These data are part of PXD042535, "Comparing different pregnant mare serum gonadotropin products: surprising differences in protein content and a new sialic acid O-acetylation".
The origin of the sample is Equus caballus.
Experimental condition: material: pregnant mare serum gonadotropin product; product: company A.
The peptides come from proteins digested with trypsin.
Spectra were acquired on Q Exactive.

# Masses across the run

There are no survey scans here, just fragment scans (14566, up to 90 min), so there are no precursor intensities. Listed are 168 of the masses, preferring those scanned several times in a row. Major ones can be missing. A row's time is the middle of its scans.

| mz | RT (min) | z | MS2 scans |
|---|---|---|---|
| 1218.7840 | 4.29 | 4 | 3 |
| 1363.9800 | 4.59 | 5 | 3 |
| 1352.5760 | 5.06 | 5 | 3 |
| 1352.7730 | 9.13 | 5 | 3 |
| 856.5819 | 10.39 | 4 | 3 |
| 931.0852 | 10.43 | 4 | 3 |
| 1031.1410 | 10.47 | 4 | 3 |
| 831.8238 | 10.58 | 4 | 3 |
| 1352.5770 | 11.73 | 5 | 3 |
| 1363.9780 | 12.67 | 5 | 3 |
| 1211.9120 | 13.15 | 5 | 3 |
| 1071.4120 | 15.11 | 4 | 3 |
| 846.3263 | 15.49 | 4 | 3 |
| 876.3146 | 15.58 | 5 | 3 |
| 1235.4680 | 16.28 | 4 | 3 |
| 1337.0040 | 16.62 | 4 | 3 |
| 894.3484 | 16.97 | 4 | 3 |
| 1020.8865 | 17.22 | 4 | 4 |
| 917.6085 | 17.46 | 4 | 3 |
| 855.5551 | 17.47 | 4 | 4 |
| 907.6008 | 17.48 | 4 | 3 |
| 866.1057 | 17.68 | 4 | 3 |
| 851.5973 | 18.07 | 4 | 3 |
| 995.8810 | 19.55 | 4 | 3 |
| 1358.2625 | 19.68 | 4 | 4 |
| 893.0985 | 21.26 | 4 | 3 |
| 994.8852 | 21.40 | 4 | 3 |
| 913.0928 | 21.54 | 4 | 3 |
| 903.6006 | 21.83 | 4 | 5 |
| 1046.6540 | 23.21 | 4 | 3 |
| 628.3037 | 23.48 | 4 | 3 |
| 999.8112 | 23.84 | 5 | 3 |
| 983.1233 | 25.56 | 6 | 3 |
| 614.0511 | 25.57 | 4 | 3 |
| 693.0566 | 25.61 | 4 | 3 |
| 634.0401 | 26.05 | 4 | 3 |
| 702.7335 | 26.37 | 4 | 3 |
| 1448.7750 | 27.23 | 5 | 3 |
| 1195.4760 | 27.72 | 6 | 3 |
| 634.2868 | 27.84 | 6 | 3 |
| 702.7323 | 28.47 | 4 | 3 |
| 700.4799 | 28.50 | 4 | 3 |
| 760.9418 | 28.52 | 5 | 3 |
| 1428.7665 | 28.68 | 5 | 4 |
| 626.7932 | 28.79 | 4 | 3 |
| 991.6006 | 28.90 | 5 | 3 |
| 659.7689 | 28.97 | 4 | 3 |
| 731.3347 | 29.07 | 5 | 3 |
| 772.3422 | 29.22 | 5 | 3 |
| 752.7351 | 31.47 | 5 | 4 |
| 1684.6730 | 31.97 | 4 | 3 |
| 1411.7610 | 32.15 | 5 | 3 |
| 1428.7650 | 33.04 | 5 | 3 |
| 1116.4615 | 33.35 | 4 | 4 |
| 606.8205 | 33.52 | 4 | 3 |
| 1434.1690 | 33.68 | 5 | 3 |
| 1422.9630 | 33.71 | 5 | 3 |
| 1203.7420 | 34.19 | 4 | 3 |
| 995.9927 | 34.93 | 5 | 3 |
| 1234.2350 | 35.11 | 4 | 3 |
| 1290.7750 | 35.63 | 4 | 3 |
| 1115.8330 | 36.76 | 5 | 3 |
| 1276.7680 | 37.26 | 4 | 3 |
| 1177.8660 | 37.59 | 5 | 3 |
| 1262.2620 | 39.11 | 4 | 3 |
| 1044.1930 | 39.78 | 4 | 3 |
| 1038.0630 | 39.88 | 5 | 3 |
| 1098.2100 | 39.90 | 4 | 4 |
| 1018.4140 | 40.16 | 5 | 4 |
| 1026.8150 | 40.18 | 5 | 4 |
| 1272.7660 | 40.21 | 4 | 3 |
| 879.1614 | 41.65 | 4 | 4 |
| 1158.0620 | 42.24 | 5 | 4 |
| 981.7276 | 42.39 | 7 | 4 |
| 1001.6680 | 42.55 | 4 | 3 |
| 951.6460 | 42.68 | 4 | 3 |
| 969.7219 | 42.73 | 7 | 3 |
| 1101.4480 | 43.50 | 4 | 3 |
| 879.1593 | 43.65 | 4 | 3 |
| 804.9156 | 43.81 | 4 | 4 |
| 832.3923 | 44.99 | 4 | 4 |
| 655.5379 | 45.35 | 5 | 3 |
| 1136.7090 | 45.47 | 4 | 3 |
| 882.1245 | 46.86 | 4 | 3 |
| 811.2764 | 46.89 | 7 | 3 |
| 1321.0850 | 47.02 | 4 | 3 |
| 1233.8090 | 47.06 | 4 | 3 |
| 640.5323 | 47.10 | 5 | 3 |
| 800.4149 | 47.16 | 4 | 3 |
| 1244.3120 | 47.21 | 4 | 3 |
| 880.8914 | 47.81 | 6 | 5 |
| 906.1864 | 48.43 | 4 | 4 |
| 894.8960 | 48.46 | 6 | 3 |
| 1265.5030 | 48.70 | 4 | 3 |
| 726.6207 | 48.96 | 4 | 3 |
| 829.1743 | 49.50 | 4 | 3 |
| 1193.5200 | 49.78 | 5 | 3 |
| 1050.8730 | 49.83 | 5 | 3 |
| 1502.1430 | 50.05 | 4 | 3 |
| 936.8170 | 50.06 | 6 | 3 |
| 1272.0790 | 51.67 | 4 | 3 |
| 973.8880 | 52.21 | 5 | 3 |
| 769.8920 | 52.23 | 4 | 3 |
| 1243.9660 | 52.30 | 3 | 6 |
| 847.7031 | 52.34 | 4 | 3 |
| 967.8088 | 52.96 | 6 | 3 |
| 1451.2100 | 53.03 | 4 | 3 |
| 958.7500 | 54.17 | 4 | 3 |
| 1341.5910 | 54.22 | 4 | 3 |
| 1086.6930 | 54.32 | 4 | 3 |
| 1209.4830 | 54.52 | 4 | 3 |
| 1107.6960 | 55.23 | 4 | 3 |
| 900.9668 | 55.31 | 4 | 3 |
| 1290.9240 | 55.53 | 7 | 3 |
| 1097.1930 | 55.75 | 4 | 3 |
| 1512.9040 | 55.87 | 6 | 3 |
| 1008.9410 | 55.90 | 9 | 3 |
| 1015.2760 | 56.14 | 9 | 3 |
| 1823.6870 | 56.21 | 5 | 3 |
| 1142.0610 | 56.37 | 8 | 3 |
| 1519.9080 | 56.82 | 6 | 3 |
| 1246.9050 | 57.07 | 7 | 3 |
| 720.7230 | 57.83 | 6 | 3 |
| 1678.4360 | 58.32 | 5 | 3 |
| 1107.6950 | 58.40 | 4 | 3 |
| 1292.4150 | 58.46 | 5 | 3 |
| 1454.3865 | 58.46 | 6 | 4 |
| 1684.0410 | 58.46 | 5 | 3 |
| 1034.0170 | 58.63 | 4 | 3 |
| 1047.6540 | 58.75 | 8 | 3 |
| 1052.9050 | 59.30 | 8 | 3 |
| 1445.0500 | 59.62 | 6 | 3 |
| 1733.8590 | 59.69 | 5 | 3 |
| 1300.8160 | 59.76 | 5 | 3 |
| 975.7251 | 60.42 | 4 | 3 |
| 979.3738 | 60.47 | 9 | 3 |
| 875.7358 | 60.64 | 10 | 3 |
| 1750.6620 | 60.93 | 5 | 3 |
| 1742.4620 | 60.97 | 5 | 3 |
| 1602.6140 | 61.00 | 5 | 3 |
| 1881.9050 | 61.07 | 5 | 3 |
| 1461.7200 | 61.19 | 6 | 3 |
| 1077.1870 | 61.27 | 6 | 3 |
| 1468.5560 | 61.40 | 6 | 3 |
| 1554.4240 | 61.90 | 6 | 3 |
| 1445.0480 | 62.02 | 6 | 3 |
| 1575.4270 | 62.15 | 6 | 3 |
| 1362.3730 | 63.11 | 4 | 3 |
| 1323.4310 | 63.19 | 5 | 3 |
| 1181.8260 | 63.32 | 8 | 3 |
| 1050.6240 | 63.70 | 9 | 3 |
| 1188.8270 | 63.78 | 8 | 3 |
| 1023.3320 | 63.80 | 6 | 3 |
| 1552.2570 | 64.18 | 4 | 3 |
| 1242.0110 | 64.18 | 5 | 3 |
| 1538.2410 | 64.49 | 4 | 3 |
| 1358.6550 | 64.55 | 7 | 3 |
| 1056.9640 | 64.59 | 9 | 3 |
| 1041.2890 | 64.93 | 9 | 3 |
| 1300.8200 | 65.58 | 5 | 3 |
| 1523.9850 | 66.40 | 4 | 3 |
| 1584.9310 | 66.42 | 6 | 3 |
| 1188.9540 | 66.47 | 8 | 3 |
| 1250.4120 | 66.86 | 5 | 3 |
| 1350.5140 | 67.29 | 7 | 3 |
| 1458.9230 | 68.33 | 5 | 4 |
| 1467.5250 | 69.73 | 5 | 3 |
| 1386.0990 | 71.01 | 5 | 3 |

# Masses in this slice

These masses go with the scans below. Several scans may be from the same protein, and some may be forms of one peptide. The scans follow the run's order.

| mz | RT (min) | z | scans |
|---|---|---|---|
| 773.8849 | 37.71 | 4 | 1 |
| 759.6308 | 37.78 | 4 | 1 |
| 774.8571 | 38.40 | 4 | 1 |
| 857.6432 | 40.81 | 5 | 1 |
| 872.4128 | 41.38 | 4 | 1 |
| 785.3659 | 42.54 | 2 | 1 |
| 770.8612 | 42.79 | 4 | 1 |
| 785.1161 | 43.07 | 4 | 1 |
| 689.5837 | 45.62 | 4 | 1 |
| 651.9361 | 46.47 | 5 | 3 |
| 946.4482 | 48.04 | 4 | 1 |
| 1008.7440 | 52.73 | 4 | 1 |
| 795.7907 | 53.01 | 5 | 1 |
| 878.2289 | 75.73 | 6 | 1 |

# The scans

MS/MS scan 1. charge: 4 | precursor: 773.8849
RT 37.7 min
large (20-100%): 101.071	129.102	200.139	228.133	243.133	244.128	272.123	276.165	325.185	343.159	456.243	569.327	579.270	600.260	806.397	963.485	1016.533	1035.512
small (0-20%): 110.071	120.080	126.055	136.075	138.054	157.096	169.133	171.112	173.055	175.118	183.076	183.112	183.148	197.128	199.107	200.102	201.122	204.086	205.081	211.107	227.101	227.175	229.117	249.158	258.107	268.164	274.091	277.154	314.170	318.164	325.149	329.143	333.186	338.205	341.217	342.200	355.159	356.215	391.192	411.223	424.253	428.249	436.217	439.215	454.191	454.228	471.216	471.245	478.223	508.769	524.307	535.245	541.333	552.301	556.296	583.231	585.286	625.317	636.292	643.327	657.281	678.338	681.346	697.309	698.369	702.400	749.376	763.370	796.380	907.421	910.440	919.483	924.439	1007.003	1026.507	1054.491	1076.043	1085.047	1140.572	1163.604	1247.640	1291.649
Peptide matches: {"DGVAQEPVQVGSPTIEH(cam)QFPLGAVTSDTR": "60%", "DGVAQEPVQVGSPTIE(cam)HQFPLGAVTSDTR": "10%", "anything else": "30%"}
Too few site-determining ions to place the modification firmly.
Protein: Alpha-1-B glycoprotein (A1BG, F6VJR6), if the peptide is right
Identified fragments, taking the likeliest candidate: [(276.165, "y_2"), (343.159, "b_4"), (228.133, "int. VQ"), (272.123, "b_3"), (579.270, "y_5"), (806.397, "y_8"), (963.485, "y_17++"), (325.185, "int. PVQ"), (1016.533, "y_10"), (600.260, "b_6"), (1035.512, "y_19++"), (244.128, "a_3"), (243.133, "int. IE"), (129.102, "int. GV-CO"), (101.071, "imm. Q"), (200.139, "int. VQ-CO"), (169.133, "int. PV-CO"), (678.338, "y_6"), (924.439, "b_9"), (478.223, "y_4"), (1085.047, "y_20++"), (200.102, "int. AQ"), (1007.003, "y_18++"), (796.380, "b_8"), (329.143, "int. AQE"), (120.080, "imm. F"), (1026.507, "y_19-H2O++"), (1163.604, "y_11"), (258.107, "int. QE"), (197.128, "int. PV"), (173.055, "b_2"), (201.122, "int. VT"), (183.112, "int. VT-H2O"), (471.216, "b_5"), (919.483, "y_9"), (110.071, "imm. H"), (175.118, "y_1"), (583.231, "b_6-NH3"), (749.376, "y_7"), (454.191, "b_5-NH3"), (697.309, "b_7"), (268.164, "int. PLG"), (424.253, "int. PVQV"), (355.159, "int. QEP"), (325.149, "b_4-H2O"), (171.112, "int. VA"), (1076.043, "y_20-H2O++"), (763.370, "int. PTIEH(cam)Q"), (227.101, "int. EP"), (157.096, "int. GV"), (454.228, "int. QEPV"), (341.217, "int. LGAV"), (391.192, "y_3"), (1291.649, "y_12"), (199.107, "int. PT"), (508.769, "y_10++")]

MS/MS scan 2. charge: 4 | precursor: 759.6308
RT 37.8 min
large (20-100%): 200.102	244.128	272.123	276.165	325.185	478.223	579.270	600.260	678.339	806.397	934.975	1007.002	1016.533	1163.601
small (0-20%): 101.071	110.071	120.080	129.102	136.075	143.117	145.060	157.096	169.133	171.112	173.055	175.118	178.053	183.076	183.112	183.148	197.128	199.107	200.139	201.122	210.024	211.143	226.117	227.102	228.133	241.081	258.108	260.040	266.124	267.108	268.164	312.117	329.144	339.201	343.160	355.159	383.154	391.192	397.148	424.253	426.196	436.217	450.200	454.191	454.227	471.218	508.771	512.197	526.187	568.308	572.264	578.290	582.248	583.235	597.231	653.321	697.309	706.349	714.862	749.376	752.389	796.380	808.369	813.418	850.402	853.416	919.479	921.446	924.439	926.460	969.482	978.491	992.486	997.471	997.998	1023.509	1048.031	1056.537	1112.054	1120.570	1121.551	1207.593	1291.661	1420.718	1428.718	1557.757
Peptide matches: {"DGVAQEPVQVGSPTIEHQFPLGAVTSDTR": "99%"}
Protein: Alpha-1-B glycoprotein (A1BG, F6VJR6)
Identified fragments: [(276.165, "y_2"), (579.270, "y_5"), (272.123, "b_3"), (1016.533, "y_10"), (806.397, "y_8"), (325.185, "int. PVQ"), (600.260, "b_6"), (1007.002, "y_19++"), (934.975, "y_17++"), (244.128, "a_3"), (478.223, "y_4"), (678.339, "y_6"), (1163.601, "y_11"), (200.102, "int. AQ"), (101.071, "imm. Q"), (228.133, "int. VQ"), (343.160, "b_4"), (924.439, "b_9"), (169.133, "int. PV-CO"), (1056.537, "y_20++"), (796.380, "b_8"), (129.102, "int. GV-CO"), (471.218, "b_5"), (329.144, "int. AQE"), (110.071, "imm. H"), (197.128, "int. PV"), (173.055, "b_2"), (258.108, "int. QE"), (1291.661, "y_12"), (183.148, "int. PL-CO"), (749.376, "y_7"), (697.309, "b_7"), (424.253, "int. PVQV"), (978.491, "y_18++"), (997.998, "y_19-H2O++"), (120.080, "imm. F"), (508.771, "y_10++"), (919.479, "y_9"), (355.159, "int. QEP"), (175.118, "y_1"), (1428.718, "y_13"), (454.227, "int. QEPV"), (583.235, "b_6-NH3"), (1112.054, "y_21-NH3++"), (706.349, "y_13-NH3++"), (200.139, "int. VQ-CO"), (268.164, "int. PLG"), (391.192, "y_3"), (183.112, "int. VT-H2O"), (227.102, "int. EP"), (714.862, "y_13++"), (171.112, "int. VA"), (454.191, "b_5-NH3"), (582.248, "b_6-H2O"), (143.117, "int. VA-CO"), (926.460, "y_17-NH3++"), (199.107, "int. PT"), (157.096, "int. GV"), (568.308, "int. PVQVGS"), (1120.570, "y_21++"), (1023.509, "b_10"), (266.124, "int. HQ"), (201.122, "int. VT"), (339.201, "int. PLGA"), (1557.757, "y_14"), (211.143, "int. PL"), (969.482, "y_18-H2O++"), (578.290, "int. PTIEH"), (426.196, "int. AQEP"), (145.060, "a_2"), (267.108, "int. EH"), (1048.031, "y_20-NH3++"), (572.264, "a_6")]

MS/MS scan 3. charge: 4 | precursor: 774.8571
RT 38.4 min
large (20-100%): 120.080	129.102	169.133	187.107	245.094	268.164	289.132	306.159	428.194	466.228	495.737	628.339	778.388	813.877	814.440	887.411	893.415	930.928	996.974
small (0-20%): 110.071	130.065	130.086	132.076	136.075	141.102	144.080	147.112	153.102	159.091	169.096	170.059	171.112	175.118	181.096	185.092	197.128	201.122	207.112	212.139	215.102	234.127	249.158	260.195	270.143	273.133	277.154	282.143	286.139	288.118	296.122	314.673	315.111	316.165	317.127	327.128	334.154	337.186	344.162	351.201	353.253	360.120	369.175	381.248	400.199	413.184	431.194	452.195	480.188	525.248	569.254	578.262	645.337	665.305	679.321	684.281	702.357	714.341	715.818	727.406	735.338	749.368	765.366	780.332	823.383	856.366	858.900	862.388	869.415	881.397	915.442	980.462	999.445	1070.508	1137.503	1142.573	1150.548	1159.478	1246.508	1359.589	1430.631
Peptide matches: {"LPGC(cam)PPGVDPM(ox)VSFPVALSC(cam)HC(cam)GPC(cam)QIK": "98%"}
Protein: Lutropin/choriogonadotropin subunit beta (LHB, P08751)
Identified fragments: [(893.415, "b_9"), (129.102, "y_1-H2O"), (466.228, "int. PPGVD"), (813.877, "y_14++"), (120.080, "imm. F"), (428.194, "b_4"), (268.164, "b_3"), (778.388, "b_8"), (930.928, "y_16++"), (887.411, "y_15++"), (1246.508, "y_10"), (147.112, "y_1"), (980.462, "y_17++"), (735.338, "y_19+++"), (715.818, "y_12++"), (344.162, "int. PM(ox)V"), (315.111, "int. PGC(cam)"), (1137.503, "b_11"), (862.388, "y_7"), (702.357, "y_6"), (679.321, "b_7"), (351.201, "int. PPGV"), (400.199, "a_4"), (369.175, "int. PGVD"), (431.194, "int. PM(ox)VS"), (110.071, "imm. H"), (999.445, "y_8"), (1430.631, "y_12"), (130.086, "y_1-NH3"), (1359.589, "y_11"), (260.195, "y_2"), (1159.478, "y_9"), (645.337, "y_5"), (381.248, "int. PVAL"), (360.120, "int. DPM(ox)"), (525.248, "b_5"), (578.262, "int. PM(ox)VSF")]

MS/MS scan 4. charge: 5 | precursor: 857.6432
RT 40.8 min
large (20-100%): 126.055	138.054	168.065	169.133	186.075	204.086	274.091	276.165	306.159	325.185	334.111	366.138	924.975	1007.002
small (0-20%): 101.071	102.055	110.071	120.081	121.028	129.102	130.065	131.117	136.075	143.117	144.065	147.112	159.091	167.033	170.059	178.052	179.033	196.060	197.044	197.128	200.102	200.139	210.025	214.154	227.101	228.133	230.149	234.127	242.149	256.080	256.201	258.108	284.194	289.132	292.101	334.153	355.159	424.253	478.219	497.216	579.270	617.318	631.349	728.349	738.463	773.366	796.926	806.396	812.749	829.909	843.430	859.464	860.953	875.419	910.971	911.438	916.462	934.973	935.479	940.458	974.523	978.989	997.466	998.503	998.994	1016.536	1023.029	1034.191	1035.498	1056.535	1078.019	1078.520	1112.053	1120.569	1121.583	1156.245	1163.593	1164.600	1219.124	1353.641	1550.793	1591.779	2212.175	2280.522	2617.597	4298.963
Relative to scan 2, this peptide measures about 1248.69 Da heavier. Recurring here: that scan's y_5, y_8, y_10, y_11, y_17++, y_19++, y_20++ and y_21++.
Peptide matches: {"LQTKDFQLFKDGVAQEPVQVGSPTIEHQFPLGAVTSDTR": "90%"}
Protein: Alpha-1-B glycoprotein (A1BG, F6VJR6)
Identified fragments: [(276.165, "y_2"), (924.975, "b_16++"), (1007.002, "y_19++"), (325.185, "b_3-H2O"), (1056.535, "y_20++"), (1016.536, "y_10"), (101.071, "imm. Q"), (935.479, "y_17++ 13C"), (120.081, "imm. F"), (1121.583, "b_9"), (1112.053, "y_21-NH3++"), (1164.600, "y_11 13C"), (1023.029, "b_18++"), (806.396, "y_8"), (242.149, "b_2"), (1163.593, "y_11"), (934.973, "y_17++"), (102.055, "imm. E"), (916.462, "b_16-NH3++"), (214.154, "a_2"), (228.133, "int. GVA"), (579.270, "y_5"), (110.071, "imm. H"), (974.523, "b_8"), (355.159, "int. QEP"), (812.749, "y_23+++"), (843.430, "b_7-H2O"), (998.503, "b_27+++"), (1120.569, "y_21++"), (424.253, "int. PVQV"), (478.219, "y_4")]

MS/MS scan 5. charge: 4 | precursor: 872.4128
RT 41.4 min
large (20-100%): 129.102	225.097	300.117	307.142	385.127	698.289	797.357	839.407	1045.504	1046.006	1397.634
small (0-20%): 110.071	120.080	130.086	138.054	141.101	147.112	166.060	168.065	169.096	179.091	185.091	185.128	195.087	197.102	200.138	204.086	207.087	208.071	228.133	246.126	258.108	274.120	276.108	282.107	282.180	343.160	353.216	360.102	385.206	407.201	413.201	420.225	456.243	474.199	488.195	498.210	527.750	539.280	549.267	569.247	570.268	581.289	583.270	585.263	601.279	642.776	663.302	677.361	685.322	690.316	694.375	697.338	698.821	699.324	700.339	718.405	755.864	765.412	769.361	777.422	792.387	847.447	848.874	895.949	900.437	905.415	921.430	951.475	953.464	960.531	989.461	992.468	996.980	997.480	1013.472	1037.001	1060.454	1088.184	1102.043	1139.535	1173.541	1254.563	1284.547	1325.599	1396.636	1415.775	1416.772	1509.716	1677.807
Peptide matches: {"SHC(cam)IAEVKEDDLPSDLPALAADFAEDKEIC(cam)K": "99%"}
Protein: Albumin (ALB, P35747)
Identified fragments: [(225.097, "b_2"), (1046.006, "b_19++"), (1045.504, "y_19++"), (839.407, "y_15++"), (300.117, "int. PSD"), (385.127, "b_3"), (797.357, "b_7"), (1397.634, "b_12"), (307.142, "y_2"), (129.102, "y_1-H2O"), (698.289, "b_6"), (413.201, "int. DLPS"), (1325.599, "y_11"), (1396.636, "y_12"), (169.096, "int. PA"), (120.080, "imm. F"), (699.324, "b_12++"), (1254.563, "y_10"), (498.210, "b_4"), (992.468, "y_8"), (905.415, "b_16++"), (848.874, "b_15++"), (642.776, "b_11++"), (569.247, "b_5"), (585.263, "b_10++"), (282.180, "int. LPA"), (997.480, "y_18++ 13C"), (1677.807, "y_15"), (1139.535, "y_9"), (197.102, "a_2"), (921.430, "y_7"), (677.361, "y_5"), (989.461, "b_18++"), (697.338, "y_19+++"), (353.216, "int. PALA"), (282.107, "int. PSD-H2O"), (539.280, "int. PALAAD"), (895.949, "y_16++"), (996.980, "y_18++"), (792.387, "y_6"), (147.112, "y_1"), (420.225, "y_3"), (110.071, "imm. H"), (141.101, "int. PA-CO"), (581.289, "int. PSDLPA"), (549.267, "y_4"), (1088.184, "y_29+++"), (274.120, "int. C(cam)I"), (185.091, "int. PS"), (570.268, "y_9++"), (258.108, "int. AAD"), (698.821, "y_12++"), (130.086, "y_1-NH3"), (474.199, "int. C(cam)IAE"), (663.302, "y_11++"), (207.087, "b_2-H2O"), (246.126, "int. C(cam)I-CO"), (769.361, "a_7"), (1037.001, "b_19-H2O++"), (1102.043, "y_20++"), (953.464, "y_17++"), (1509.716, "y_13"), (527.750, "b_9++"), (185.128, "int. IA"), (690.316, "b_12-H2O++"), (1284.547, "b_11"), (488.195, "int. KEDD"), (360.102, "int. EDD")]

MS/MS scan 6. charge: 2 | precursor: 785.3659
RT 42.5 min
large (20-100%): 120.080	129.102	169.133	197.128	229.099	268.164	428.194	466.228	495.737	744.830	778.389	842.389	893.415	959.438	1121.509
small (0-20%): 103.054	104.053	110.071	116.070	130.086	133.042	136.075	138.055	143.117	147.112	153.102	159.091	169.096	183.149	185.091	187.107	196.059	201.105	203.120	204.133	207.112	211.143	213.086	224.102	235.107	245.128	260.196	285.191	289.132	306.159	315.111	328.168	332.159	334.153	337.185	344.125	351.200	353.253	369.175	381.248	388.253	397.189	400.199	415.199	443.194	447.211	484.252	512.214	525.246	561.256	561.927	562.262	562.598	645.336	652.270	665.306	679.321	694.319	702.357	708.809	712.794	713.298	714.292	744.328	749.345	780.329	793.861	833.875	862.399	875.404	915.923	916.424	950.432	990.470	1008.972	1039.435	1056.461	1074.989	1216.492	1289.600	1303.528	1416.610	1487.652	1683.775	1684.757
Against scan 3, this peptide measures about 1526.68 Da lighter. The peaks in common include scan 3's b_3, b_4, b_5, b_7, b_8 and b_9.
Peptide matches: {"LPGC(cam)PPGVDPMVSFP": "85%", "anything else": "15%"}
Protein: Lutropin/choriogonadotropin subunit beta (LHB, P08751)
Identified fragments: [(893.415, "b_9"), (120.080, "imm. F"), (466.228, "int. PPGVD"), (1121.509, "b_11"), (428.194, "b_4"), (268.164, "b_3"), (778.389, "b_8"), (104.053, "imm. M"), (562.262, "y_5-H2O"), (679.321, "b_7"), (1289.600, "b_13-H2O"), (315.111, "int. PGC(cam)"), (369.175, "int. PGVD"), (328.168, "int. PMV"), (400.199, "a_4"), (344.125, "int. DPM"), (525.246, "b_5"), (351.200, "int. PPGV"), (415.199, "int. PMVS"), (990.470, "b_10"), (875.404, "b_9-H2O"), (332.159, "y_3-H2O"), (183.149, "a_2"), (443.194, "int. VDPM"), (211.143, "b_2"), (133.042, "imm. C(cam)"), (245.128, "y_2-H2O"), (116.070, "y_1")]

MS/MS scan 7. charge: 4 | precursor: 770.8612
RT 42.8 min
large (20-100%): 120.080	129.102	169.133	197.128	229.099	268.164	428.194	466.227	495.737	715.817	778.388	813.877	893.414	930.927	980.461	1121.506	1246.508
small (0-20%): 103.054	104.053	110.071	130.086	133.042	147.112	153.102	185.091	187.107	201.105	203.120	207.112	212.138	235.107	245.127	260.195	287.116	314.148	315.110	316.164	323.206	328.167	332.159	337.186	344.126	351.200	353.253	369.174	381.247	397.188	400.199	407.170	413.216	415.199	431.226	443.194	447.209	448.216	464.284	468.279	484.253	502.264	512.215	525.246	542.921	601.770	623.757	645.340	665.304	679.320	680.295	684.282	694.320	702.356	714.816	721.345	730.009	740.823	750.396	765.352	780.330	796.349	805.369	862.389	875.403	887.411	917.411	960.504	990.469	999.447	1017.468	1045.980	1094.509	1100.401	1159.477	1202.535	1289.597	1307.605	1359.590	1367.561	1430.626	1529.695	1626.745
Relative to scan 3, the neutral mass is about 15.98 Da lighter. Recurring here: scan 3's y_10, y_11, y_12, y_12++, y_14++, y_15++, y_16++ and y_17++. Shifted by that mass, divided by the ion's charge: that scan's b_11 to 1121.506, y_19+++ to 730.009.
Peptide matches: {"LPGC(cam)PPGVDPMVSFPVALSC(cam)HC(cam)GPC(cam)QIK": "90%", "PLGC(cam)PPGVDPMVSFPVALSC(cam)HC(cam)GPC(cam)QIK": "5%"}
The peaks leave doubt about the order of one residue pair.
Protein: Lutropin/choriogonadotropin subunit beta (LHB, P08751)
Identified fragments, taking the likeliest candidate: [(813.877, "y_14++"), (893.414, "b_9"), (120.080, "imm. F"), (466.227, "int. PPGVD"), (129.102, "y_1-H2O"), (930.927, "y_16++"), (1121.506, "b_11"), (268.164, "b_3"), (169.133, "int. PV-CO"), (428.194, "b_4"), (778.388, "b_8"), (1246.508, "y_10"), (715.817, "y_12++"), (229.099, "int. PM"), (980.461, "y_17++"), (197.128, "int. PV"), (887.411, "y_15++"), (201.105, "int. PM-CO"), (862.389, "y_7"), (702.356, "y_6"), (679.320, "b_7"), (1289.597, "b_13-H2O"), (207.112, "int. SF-CO"), (999.447, "y_8"), (104.053, "imm. M"), (1359.590, "y_11"), (765.352, "y_13++"), (1430.626, "y_12"), (315.110, "int. PGC(cam)"), (542.921, "y_14+++"), (328.167, "int. PMV"), (381.247, "int. PVAL"), (1159.477, "y_9"), (260.195, "y_2"), (369.174, "int. PGVD"), (147.112, "y_1"), (525.246, "b_5"), (110.071, "imm. H"), (680.295, "y_11++"), (351.200, "int. PPGV"), (344.126, "int. DPM"), (1626.745, "y_14"), (415.199, "int. PMVS"), (623.757, "y_10++"), (400.199, "a_4"), (645.340, "y_5"), (990.469, "b_10"), (805.369, "y_14-NH3++"), (332.159, "int. SFP"), (235.107, "int. SF"), (1045.980, "y_18++"), (187.107, "int. VS"), (1094.509, "y_19++"), (730.009, "y_19+++"), (875.403, "b_9-H2O"), (750.396, "a_8"), (245.127, "int. FP"), (130.086, "y_1-NH3"), (468.279, "int. PVALS"), (314.148, "int. SFP-H2O"), (1529.695, "y_13"), (1307.605, "b_13"), (431.226, "int. VSFP"), (443.194, "int. VDPM"), (133.042, "imm. C(cam)")]

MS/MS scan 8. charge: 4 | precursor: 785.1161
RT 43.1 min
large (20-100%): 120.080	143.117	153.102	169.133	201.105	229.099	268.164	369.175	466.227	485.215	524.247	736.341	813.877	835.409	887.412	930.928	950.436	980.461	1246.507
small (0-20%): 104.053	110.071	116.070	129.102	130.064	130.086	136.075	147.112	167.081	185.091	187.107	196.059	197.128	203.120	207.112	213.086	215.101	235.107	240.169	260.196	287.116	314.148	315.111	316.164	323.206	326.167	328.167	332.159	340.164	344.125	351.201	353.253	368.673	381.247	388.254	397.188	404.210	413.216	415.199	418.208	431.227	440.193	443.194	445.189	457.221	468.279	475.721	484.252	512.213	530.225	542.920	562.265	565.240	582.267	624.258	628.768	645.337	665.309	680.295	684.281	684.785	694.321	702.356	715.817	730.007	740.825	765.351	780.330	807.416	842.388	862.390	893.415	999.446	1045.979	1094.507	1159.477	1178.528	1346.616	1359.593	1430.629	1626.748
Peptide matches: {"(cam)-LPGC(cam)PPGVDPMVSFPVALSC(cam)HC(cam)GPC(cam)QIK": "35%", "anything else": "65%"}
Protein: Lutropin/choriogonadotropin subunit beta (LHB, P08751), if the peptide is right
Identified fragments: [(813.877, "y_14++"), (466.227, "int. PPGVD"), (950.436, "b_9"), (485.215, "b_4"), (120.080, "imm. F"), (930.928, "y_16++"), (229.099, "int. PM"), (201.105, "int. PM-CO"), (268.164, "b_2"), (736.341, "b_7"), (980.461, "y_17++"), (169.133, "int. PV-CO"), (835.409, "b_8"), (1246.507, "y_10"), (143.117, "a_1"), (369.175, "int. PGVD"), (887.412, "y_15++"), (197.128, "int. PV"), (104.053, "imm. M"), (702.356, "y_6"), (715.817, "y_12++"), (129.102, "y_1-H2O"), (862.390, "y_7"), (328.167, "int. PMV"), (1178.528, "b_11"), (344.125, "int. DPM"), (351.201, "int. PPGV"), (315.111, "int. PGC(cam)"), (457.221, "a_4"), (1626.748, "y_14"), (147.112, "y_1"), (999.446, "y_8"), (415.199, "int. PMVS"), (1430.629, "y_12"), (185.091, "int. DP-CO"), (1094.507, "y_19++"), (1359.593, "y_11"), (1159.477, "y_9"), (260.196, "y_2"), (207.112, "int. SF-CO"), (542.920, "y_14+++"), (381.247, "int. PVAL"), (582.267, "b_5"), (765.351, "y_13++"), (443.194, "int. VDPM"), (1045.979, "y_18++"), (187.107, "int. VS"), (213.086, "int. DP"), (130.086, "y_1-NH3"), (730.007, "y_19+++"), (645.337, "y_5"), (332.159, "int. SFP"), (215.101, "int. VD"), (110.071, "imm. H"), (1346.616, "b_13-H2O"), (314.148, "int. SFP-H2O"), (680.295, "y_11++"), (562.265, "int. PMVSF"), (468.279, "int. PVALS"), (240.169, "a_2"), (235.107, "int. SF"), (431.227, "int. VSFP"), (807.416, "a_8"), (388.254, "y_3")]

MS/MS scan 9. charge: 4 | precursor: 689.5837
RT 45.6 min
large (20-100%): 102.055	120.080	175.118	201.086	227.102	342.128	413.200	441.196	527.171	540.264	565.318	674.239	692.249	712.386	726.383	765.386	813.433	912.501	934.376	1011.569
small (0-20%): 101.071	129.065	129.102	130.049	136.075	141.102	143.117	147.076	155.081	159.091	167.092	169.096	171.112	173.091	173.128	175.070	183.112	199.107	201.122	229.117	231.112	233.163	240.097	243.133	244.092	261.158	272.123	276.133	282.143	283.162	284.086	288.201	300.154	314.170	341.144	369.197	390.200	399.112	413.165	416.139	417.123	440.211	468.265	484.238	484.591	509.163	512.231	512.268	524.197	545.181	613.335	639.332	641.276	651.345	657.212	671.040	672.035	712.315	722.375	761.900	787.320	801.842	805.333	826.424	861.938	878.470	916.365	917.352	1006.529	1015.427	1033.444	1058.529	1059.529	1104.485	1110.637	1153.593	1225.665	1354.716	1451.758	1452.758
Peptide matches: {"EGDDQFLEVAEAPEDVVVTFPVH(cam)R": "90%"}
Protein: Alpha-1-B glycoprotein (A1BG, F6VJR6)
Identified fragments: [(120.080, "imm. F"), (565.318, "y_4"), (912.501, "y_7"), (813.433, "y_6"), (342.128, "int. PED"), (201.086, "int. AE"), (726.383, "y_12++"), (1011.569, "y_8"), (102.055, "a_1"), (441.196, "int. PEDV"), (934.376, "b_8"), (712.386, "y_5"), (674.239, "b_6-H2O"), (540.264, "int. PEDVV"), (527.171, "b_5-H2O"), (175.118, "y_1"), (227.102, "int. PE"), (692.249, "b_6"), (171.112, "int. VA"), (173.091, "int. AE-CO"), (283.162, "y_4++"), (761.900, "y_13++"), (916.365, "b_8-H2O"), (300.154, "int. EVA"), (805.333, "b_7"), (199.107, "int. PE-CO"), (369.197, "y_2"), (639.332, "int. PEDVVV"), (1225.665, "y_10"), (201.122, "int. VT"), (243.133, "int. LE"), (272.123, "int. AEA"), (1033.444, "b_9"), (787.320, "b_7-H2O"), (861.938, "y_15++"), (399.112, "b_4-H2O"), (276.133, "int. QF"), (143.117, "int. VA-CO"), (484.591, "y_12+++"), (545.181, "b_5"), (826.424, "y_14++"), (1110.637, "y_9"), (244.092, "int. DQ"), (416.139, "int. GDDQ"), (183.112, "int. VT-H2O"), (1452.758, "y_12 13C"), (1451.758, "y_12"), (917.352, "b_8-NH3"), (413.165, "int. APED"), (229.117, "int. EV"), (284.086, "b_3-H2O"), (468.265, "y_3"), (390.200, "int. FLE"), (101.071, "imm. Q"), (141.102, "int. AP-CO"), (261.158, "int. FL"), (173.128, "int. VT-CO"), (314.170, "int. DVV"), (1104.485, "b_10"), (169.096, "int. AP"), (613.335, "y_10++"), (233.163, "int. FL-CO"), (1354.716, "y_11"), (282.143, "int. EVA-H2O"), (1015.427, "b_9-H2O"), (417.123, "b_4")]

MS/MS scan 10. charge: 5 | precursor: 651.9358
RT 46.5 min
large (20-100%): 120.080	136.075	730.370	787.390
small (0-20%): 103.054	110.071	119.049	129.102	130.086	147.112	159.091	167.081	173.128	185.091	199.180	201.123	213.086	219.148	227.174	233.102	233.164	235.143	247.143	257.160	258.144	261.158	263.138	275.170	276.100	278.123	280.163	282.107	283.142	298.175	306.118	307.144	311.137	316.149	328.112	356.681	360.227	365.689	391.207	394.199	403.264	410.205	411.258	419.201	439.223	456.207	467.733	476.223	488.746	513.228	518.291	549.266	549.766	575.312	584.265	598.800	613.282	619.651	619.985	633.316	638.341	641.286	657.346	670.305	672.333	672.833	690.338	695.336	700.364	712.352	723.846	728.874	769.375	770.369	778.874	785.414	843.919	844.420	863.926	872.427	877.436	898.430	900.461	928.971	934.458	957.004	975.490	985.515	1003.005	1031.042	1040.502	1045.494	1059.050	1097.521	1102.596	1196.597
Peptide matches: {"(cam)-LPESERLPC(cam)SENHLALALNRLC(cam)VLHEK": "10%", "LPESERLPC(cam)SENHLALALNRLC(cam)VLH(cam)EK": "10%", "LPESERLPC(cam)SENH(cam)LALALNRLC(cam)VLHEK": "10%", "anything else": "70%"}
Too few site-determining ions to place the modification firmly.
Protein: Albumin (ALB, P35747), if the peptide is right
Identified fragments, taking the likeliest candidate: [(129.102, "y_1-H2O"), (613.282, "b_5"), (769.375, "b_6"), (147.112, "y_1"), (1059.050, "y_18++"), (258.144, "y_2-H2O"), (130.086, "y_1-NH3"), (110.071, "imm. H")]

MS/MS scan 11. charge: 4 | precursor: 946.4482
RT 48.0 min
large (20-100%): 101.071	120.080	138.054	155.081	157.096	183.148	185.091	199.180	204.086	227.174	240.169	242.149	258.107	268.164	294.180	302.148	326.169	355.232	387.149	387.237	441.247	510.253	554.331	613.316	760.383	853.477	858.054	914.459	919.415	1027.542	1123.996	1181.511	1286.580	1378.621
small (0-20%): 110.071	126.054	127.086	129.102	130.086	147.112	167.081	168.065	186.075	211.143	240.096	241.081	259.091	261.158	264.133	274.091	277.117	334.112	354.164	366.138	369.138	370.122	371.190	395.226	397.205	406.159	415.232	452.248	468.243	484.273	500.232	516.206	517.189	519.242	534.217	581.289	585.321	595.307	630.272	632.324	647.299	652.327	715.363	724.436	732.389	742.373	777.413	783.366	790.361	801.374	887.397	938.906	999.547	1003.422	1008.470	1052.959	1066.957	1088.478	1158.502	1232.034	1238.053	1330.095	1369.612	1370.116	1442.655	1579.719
Peptide matches: {"LLQEEFPGIPSPLDAAVEC(cam)HHGEC(cam)QDEGILFFK": "75%", "anything else": "25%"}
Identified fragments: [(155.081, "int. PG"), (1378.621, "y_24++"), (268.164, "int. PGI"), (199.180, "a_2"), (120.080, "imm. F"), (858.054, "y_22+++"), (258.107, "int. QE"), (101.071, "imm. Q"), (1286.580, "y_22++"), (185.091, "int. PS"), (326.169, "int. PLD"), (760.383, "b_6"), (387.149, "int. QEE"), (919.415, "y_24+++"), (157.096, "int. PS-CO"), (183.148, "int. IP-CO"), (355.232, "b_3"), (227.174, "b_2"), (1027.542, "b_9"), (1181.511, "y_20++"), (914.459, "b_8"), (441.247, "y_3"), (294.180, "y_2"), (613.316, "b_5"), (554.331, "y_4"), (1123.996, "y_19++"), (302.148, "int. FPG"), (853.477, "y_7"), (510.253, "int. PSPLD"), (242.149, "int. LQ"), (241.081, "int. EE-H2O"), (415.232, "int. FPGI"), (484.273, "b_4"), (1088.478, "y_18++"), (147.112, "y_1"), (1008.470, "y_27+++"), (1442.655, "y_12"), (500.232, "int. LQEE"), (1052.959, "y_17++"), (211.143, "int. IP"), (1330.095, "y_23++"), (534.217, "int. QEEF"), (371.190, "int. LQE"), (259.091, "int. EE"), (1370.116, "y_24-NH3++"), (167.081, "int. PS-H2O"), (724.436, "y_6"), (790.361, "y_13++"), (1003.422, "y_16++"), (406.159, "int. EEF"), (129.102, "y_1-H2O"), (397.205, "int. PLDA"), (395.226, "int. IPSP"), (468.243, "int. PLDAA"), (369.138, "int. QEE-H2O"), (452.248, "int. PGIPS"), (277.117, "int. EF"), (732.389, "a_6"), (938.906, "y_15++"), (581.289, "int. PSPLDA"), (110.071, "imm. H"), (240.096, "int. QE-H2O"), (1579.719, "y_13"), (1238.053, "y_21++"), (585.321, "a_5"), (261.158, "int. LF"), (130.086, "y_1-NH3"), (1369.612, "y_24-H2O++"), (999.547, "a_9"), (127.086, "int. PG-CO"), (742.373, "b_6-H2O"), (595.307, "b_5-H2O")]

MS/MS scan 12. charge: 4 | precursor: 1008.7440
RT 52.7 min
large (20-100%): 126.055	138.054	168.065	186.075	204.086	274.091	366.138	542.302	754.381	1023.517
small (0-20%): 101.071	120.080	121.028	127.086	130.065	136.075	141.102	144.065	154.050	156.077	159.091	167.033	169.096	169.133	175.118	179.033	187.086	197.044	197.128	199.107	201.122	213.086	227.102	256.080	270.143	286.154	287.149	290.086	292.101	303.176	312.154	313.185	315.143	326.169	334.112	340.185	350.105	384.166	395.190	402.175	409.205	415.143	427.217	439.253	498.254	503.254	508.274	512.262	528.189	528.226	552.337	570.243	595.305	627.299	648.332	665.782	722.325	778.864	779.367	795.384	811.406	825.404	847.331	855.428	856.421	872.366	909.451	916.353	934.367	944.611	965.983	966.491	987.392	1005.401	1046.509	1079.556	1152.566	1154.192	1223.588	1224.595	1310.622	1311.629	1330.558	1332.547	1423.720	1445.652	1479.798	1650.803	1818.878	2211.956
Peptide matches: {"(cam)-AWSWSGDSAPVELLLSDETLPAPELSAEPATPDPAAGAR": "65%", "anything else": "35%"}
Protein: Alpha-1-B glycoprotein (A1BG, F6VJR6), if the peptide is right
Identified fragments: [(1023.517, "y_11"), (542.302, "y_6"), (754.381, "y_8"), (326.169, "int. PVE"), (987.392, "b_9-H2O"), (287.149, "a_2"), (340.185, "int. PEL"), (627.299, "int. PELSAE"), (315.143, "b_2"), (1152.566, "y_12"), (508.274, "int. PAPEL"), (395.190, "int. PAPE"), (909.451, "y_19++"), (159.091, "imm. W"), (1311.629, "y_14 13C"), (270.143, "int. PAT"), (1005.401, "b_9"), (847.331, "b_7"), (402.175, "b_3"), (570.243, "b_4-H2O"), (1310.622, "y_14"), (512.262, "y_11++"), (595.305, "int. PAPELS"), (855.428, "y_9"), (175.118, "y_1"), (384.166, "b_3-H2O"), (1330.558, "b_12"), (825.404, "y_17++"), (966.491, "y_20++ 13C"), (934.367, "b_8"), (439.253, "int. PVEL"), (1223.588, "y_13"), (427.217, "int. PELS"), (101.071, "a_1"), (965.983, "y_20++"), (498.254, "int. PELSA"), (1423.720, "y_15"), (552.337, "int. PVELL"), (303.176, "y_3"), (916.353, "b_8-H2O"), (503.254, "y_11-H2O++")]

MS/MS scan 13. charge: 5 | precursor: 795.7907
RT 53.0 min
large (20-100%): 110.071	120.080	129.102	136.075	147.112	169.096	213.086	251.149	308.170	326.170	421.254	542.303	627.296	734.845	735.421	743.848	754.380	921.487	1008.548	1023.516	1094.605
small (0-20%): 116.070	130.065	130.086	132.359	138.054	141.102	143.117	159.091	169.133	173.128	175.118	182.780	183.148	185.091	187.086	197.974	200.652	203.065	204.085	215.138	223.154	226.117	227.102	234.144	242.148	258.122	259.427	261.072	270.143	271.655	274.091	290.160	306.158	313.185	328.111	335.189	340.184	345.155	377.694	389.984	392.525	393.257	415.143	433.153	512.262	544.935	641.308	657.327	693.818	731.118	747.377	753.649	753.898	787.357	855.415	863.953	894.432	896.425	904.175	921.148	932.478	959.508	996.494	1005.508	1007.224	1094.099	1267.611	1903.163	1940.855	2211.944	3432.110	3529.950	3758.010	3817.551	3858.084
Peptide matches: {"AWSWSGDSAPVELLLSDETLPAPELSAEPATPDPAAGAR": "60%", "anything else": "40%"}
Protein: Alpha-1-B glycoprotein (A1BG, F6VJR6), if the peptide is right
Identified fragments: [(542.303, "y_6"), (754.380, "y_8"), (1023.516, "y_11"), (326.170, "int. PVE"), (627.296, "int. PELSAE"), (271.655, "y_6++"), (512.262, "y_11++"), (377.694, "y_8++"), (657.327, "y_7"), (159.091, "imm. W"), (270.143, "int. PAT"), (258.122, "b_2"), (340.184, "int. PEL"), (1005.508, "y_11-H2O"), (175.118, "y_1"), (345.155, "b_3"), (433.153, "int. SDET")]

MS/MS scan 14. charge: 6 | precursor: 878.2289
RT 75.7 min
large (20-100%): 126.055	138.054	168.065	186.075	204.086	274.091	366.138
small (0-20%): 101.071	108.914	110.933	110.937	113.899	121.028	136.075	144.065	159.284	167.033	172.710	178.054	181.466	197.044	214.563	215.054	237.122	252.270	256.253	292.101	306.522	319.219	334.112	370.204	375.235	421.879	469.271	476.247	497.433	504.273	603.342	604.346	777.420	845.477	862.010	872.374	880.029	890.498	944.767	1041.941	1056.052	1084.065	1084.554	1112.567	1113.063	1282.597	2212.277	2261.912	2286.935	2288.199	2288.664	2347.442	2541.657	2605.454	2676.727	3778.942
Peptide matches: not identified

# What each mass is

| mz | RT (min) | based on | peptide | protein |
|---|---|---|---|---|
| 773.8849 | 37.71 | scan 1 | DGVAQEPVQVGSPTIEH(cam)QFPLGAVTSDTR (uncertain) | A1BG, if the peptide is right |
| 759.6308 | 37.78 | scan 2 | DGVAQEPVQVGSPTIEHQFPLGAVTSDTR | A1BG |
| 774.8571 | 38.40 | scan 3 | LPGC(cam)PPGVDPM(ox)VSFPVALSC(cam)HC(cam)GPC(cam)QIK | LHB |
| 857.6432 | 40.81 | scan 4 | LQTKDFQLFKDGVAQEPVQVGSPTIEHQFPLGAVTSDTR | A1BG |
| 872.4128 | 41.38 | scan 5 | SHC(cam)IAEVKEDDLPSDLPALAADFAEDKEIC(cam)K | ALB |
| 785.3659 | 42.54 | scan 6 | LPGC(cam)PPGVDPMVSFP | LHB |
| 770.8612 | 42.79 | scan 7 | LPGC(cam)PPGVDPMVSFPVALSC(cam)HC(cam)GPC(cam)QIK | LHB |
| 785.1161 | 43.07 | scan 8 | (cam)-LPGC(cam)PPGVDPMVSFPVALSC(cam)HC(cam)GPC(cam)QIK (only a guess) | LHB, if the peptide is right |
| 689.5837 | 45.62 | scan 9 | EGDDQFLEVAEAPEDVVVTFPVH(cam)R | A1BG |
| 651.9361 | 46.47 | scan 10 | (cam)-LPESERLPC(cam)SENHLALALNRLC(cam)VLHEK (only a guess) | ALB, if the peptide is right |
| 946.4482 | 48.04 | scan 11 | LLQEEFPGIPSPLDAAVEC(cam)HHGEC(cam)QDEGILFFK (uncertain) | - |
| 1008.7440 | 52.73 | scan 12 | (cam)-AWSWSGDSAPVELLLSDETLPAPELSAEPATPDPAAGAR (uncertain) | A1BG, if the peptide is right |
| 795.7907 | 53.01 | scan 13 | AWSWSGDSAPVELLLSDETLPAPELSAEPATPDPAAGAR (uncertain) | A1BG, if the peptide is right |
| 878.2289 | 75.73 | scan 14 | unknown | - |

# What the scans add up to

- Scans 2, 4 and 9: 3 peptides of Alpha-1-B glycoprotein (A1BG, F6VJR6). These scans cover residues 53-91 and 156-179 of its 506 residues. Scans 1, 12 and 13 may belong here too.
- Scans 3, 6 and 7: 2 peptides of Lutropin/choriogonadotropin subunit beta (LHB, P08751). These scans cover residues 89-116 of its 169 residues. Scan 8 may belong here too.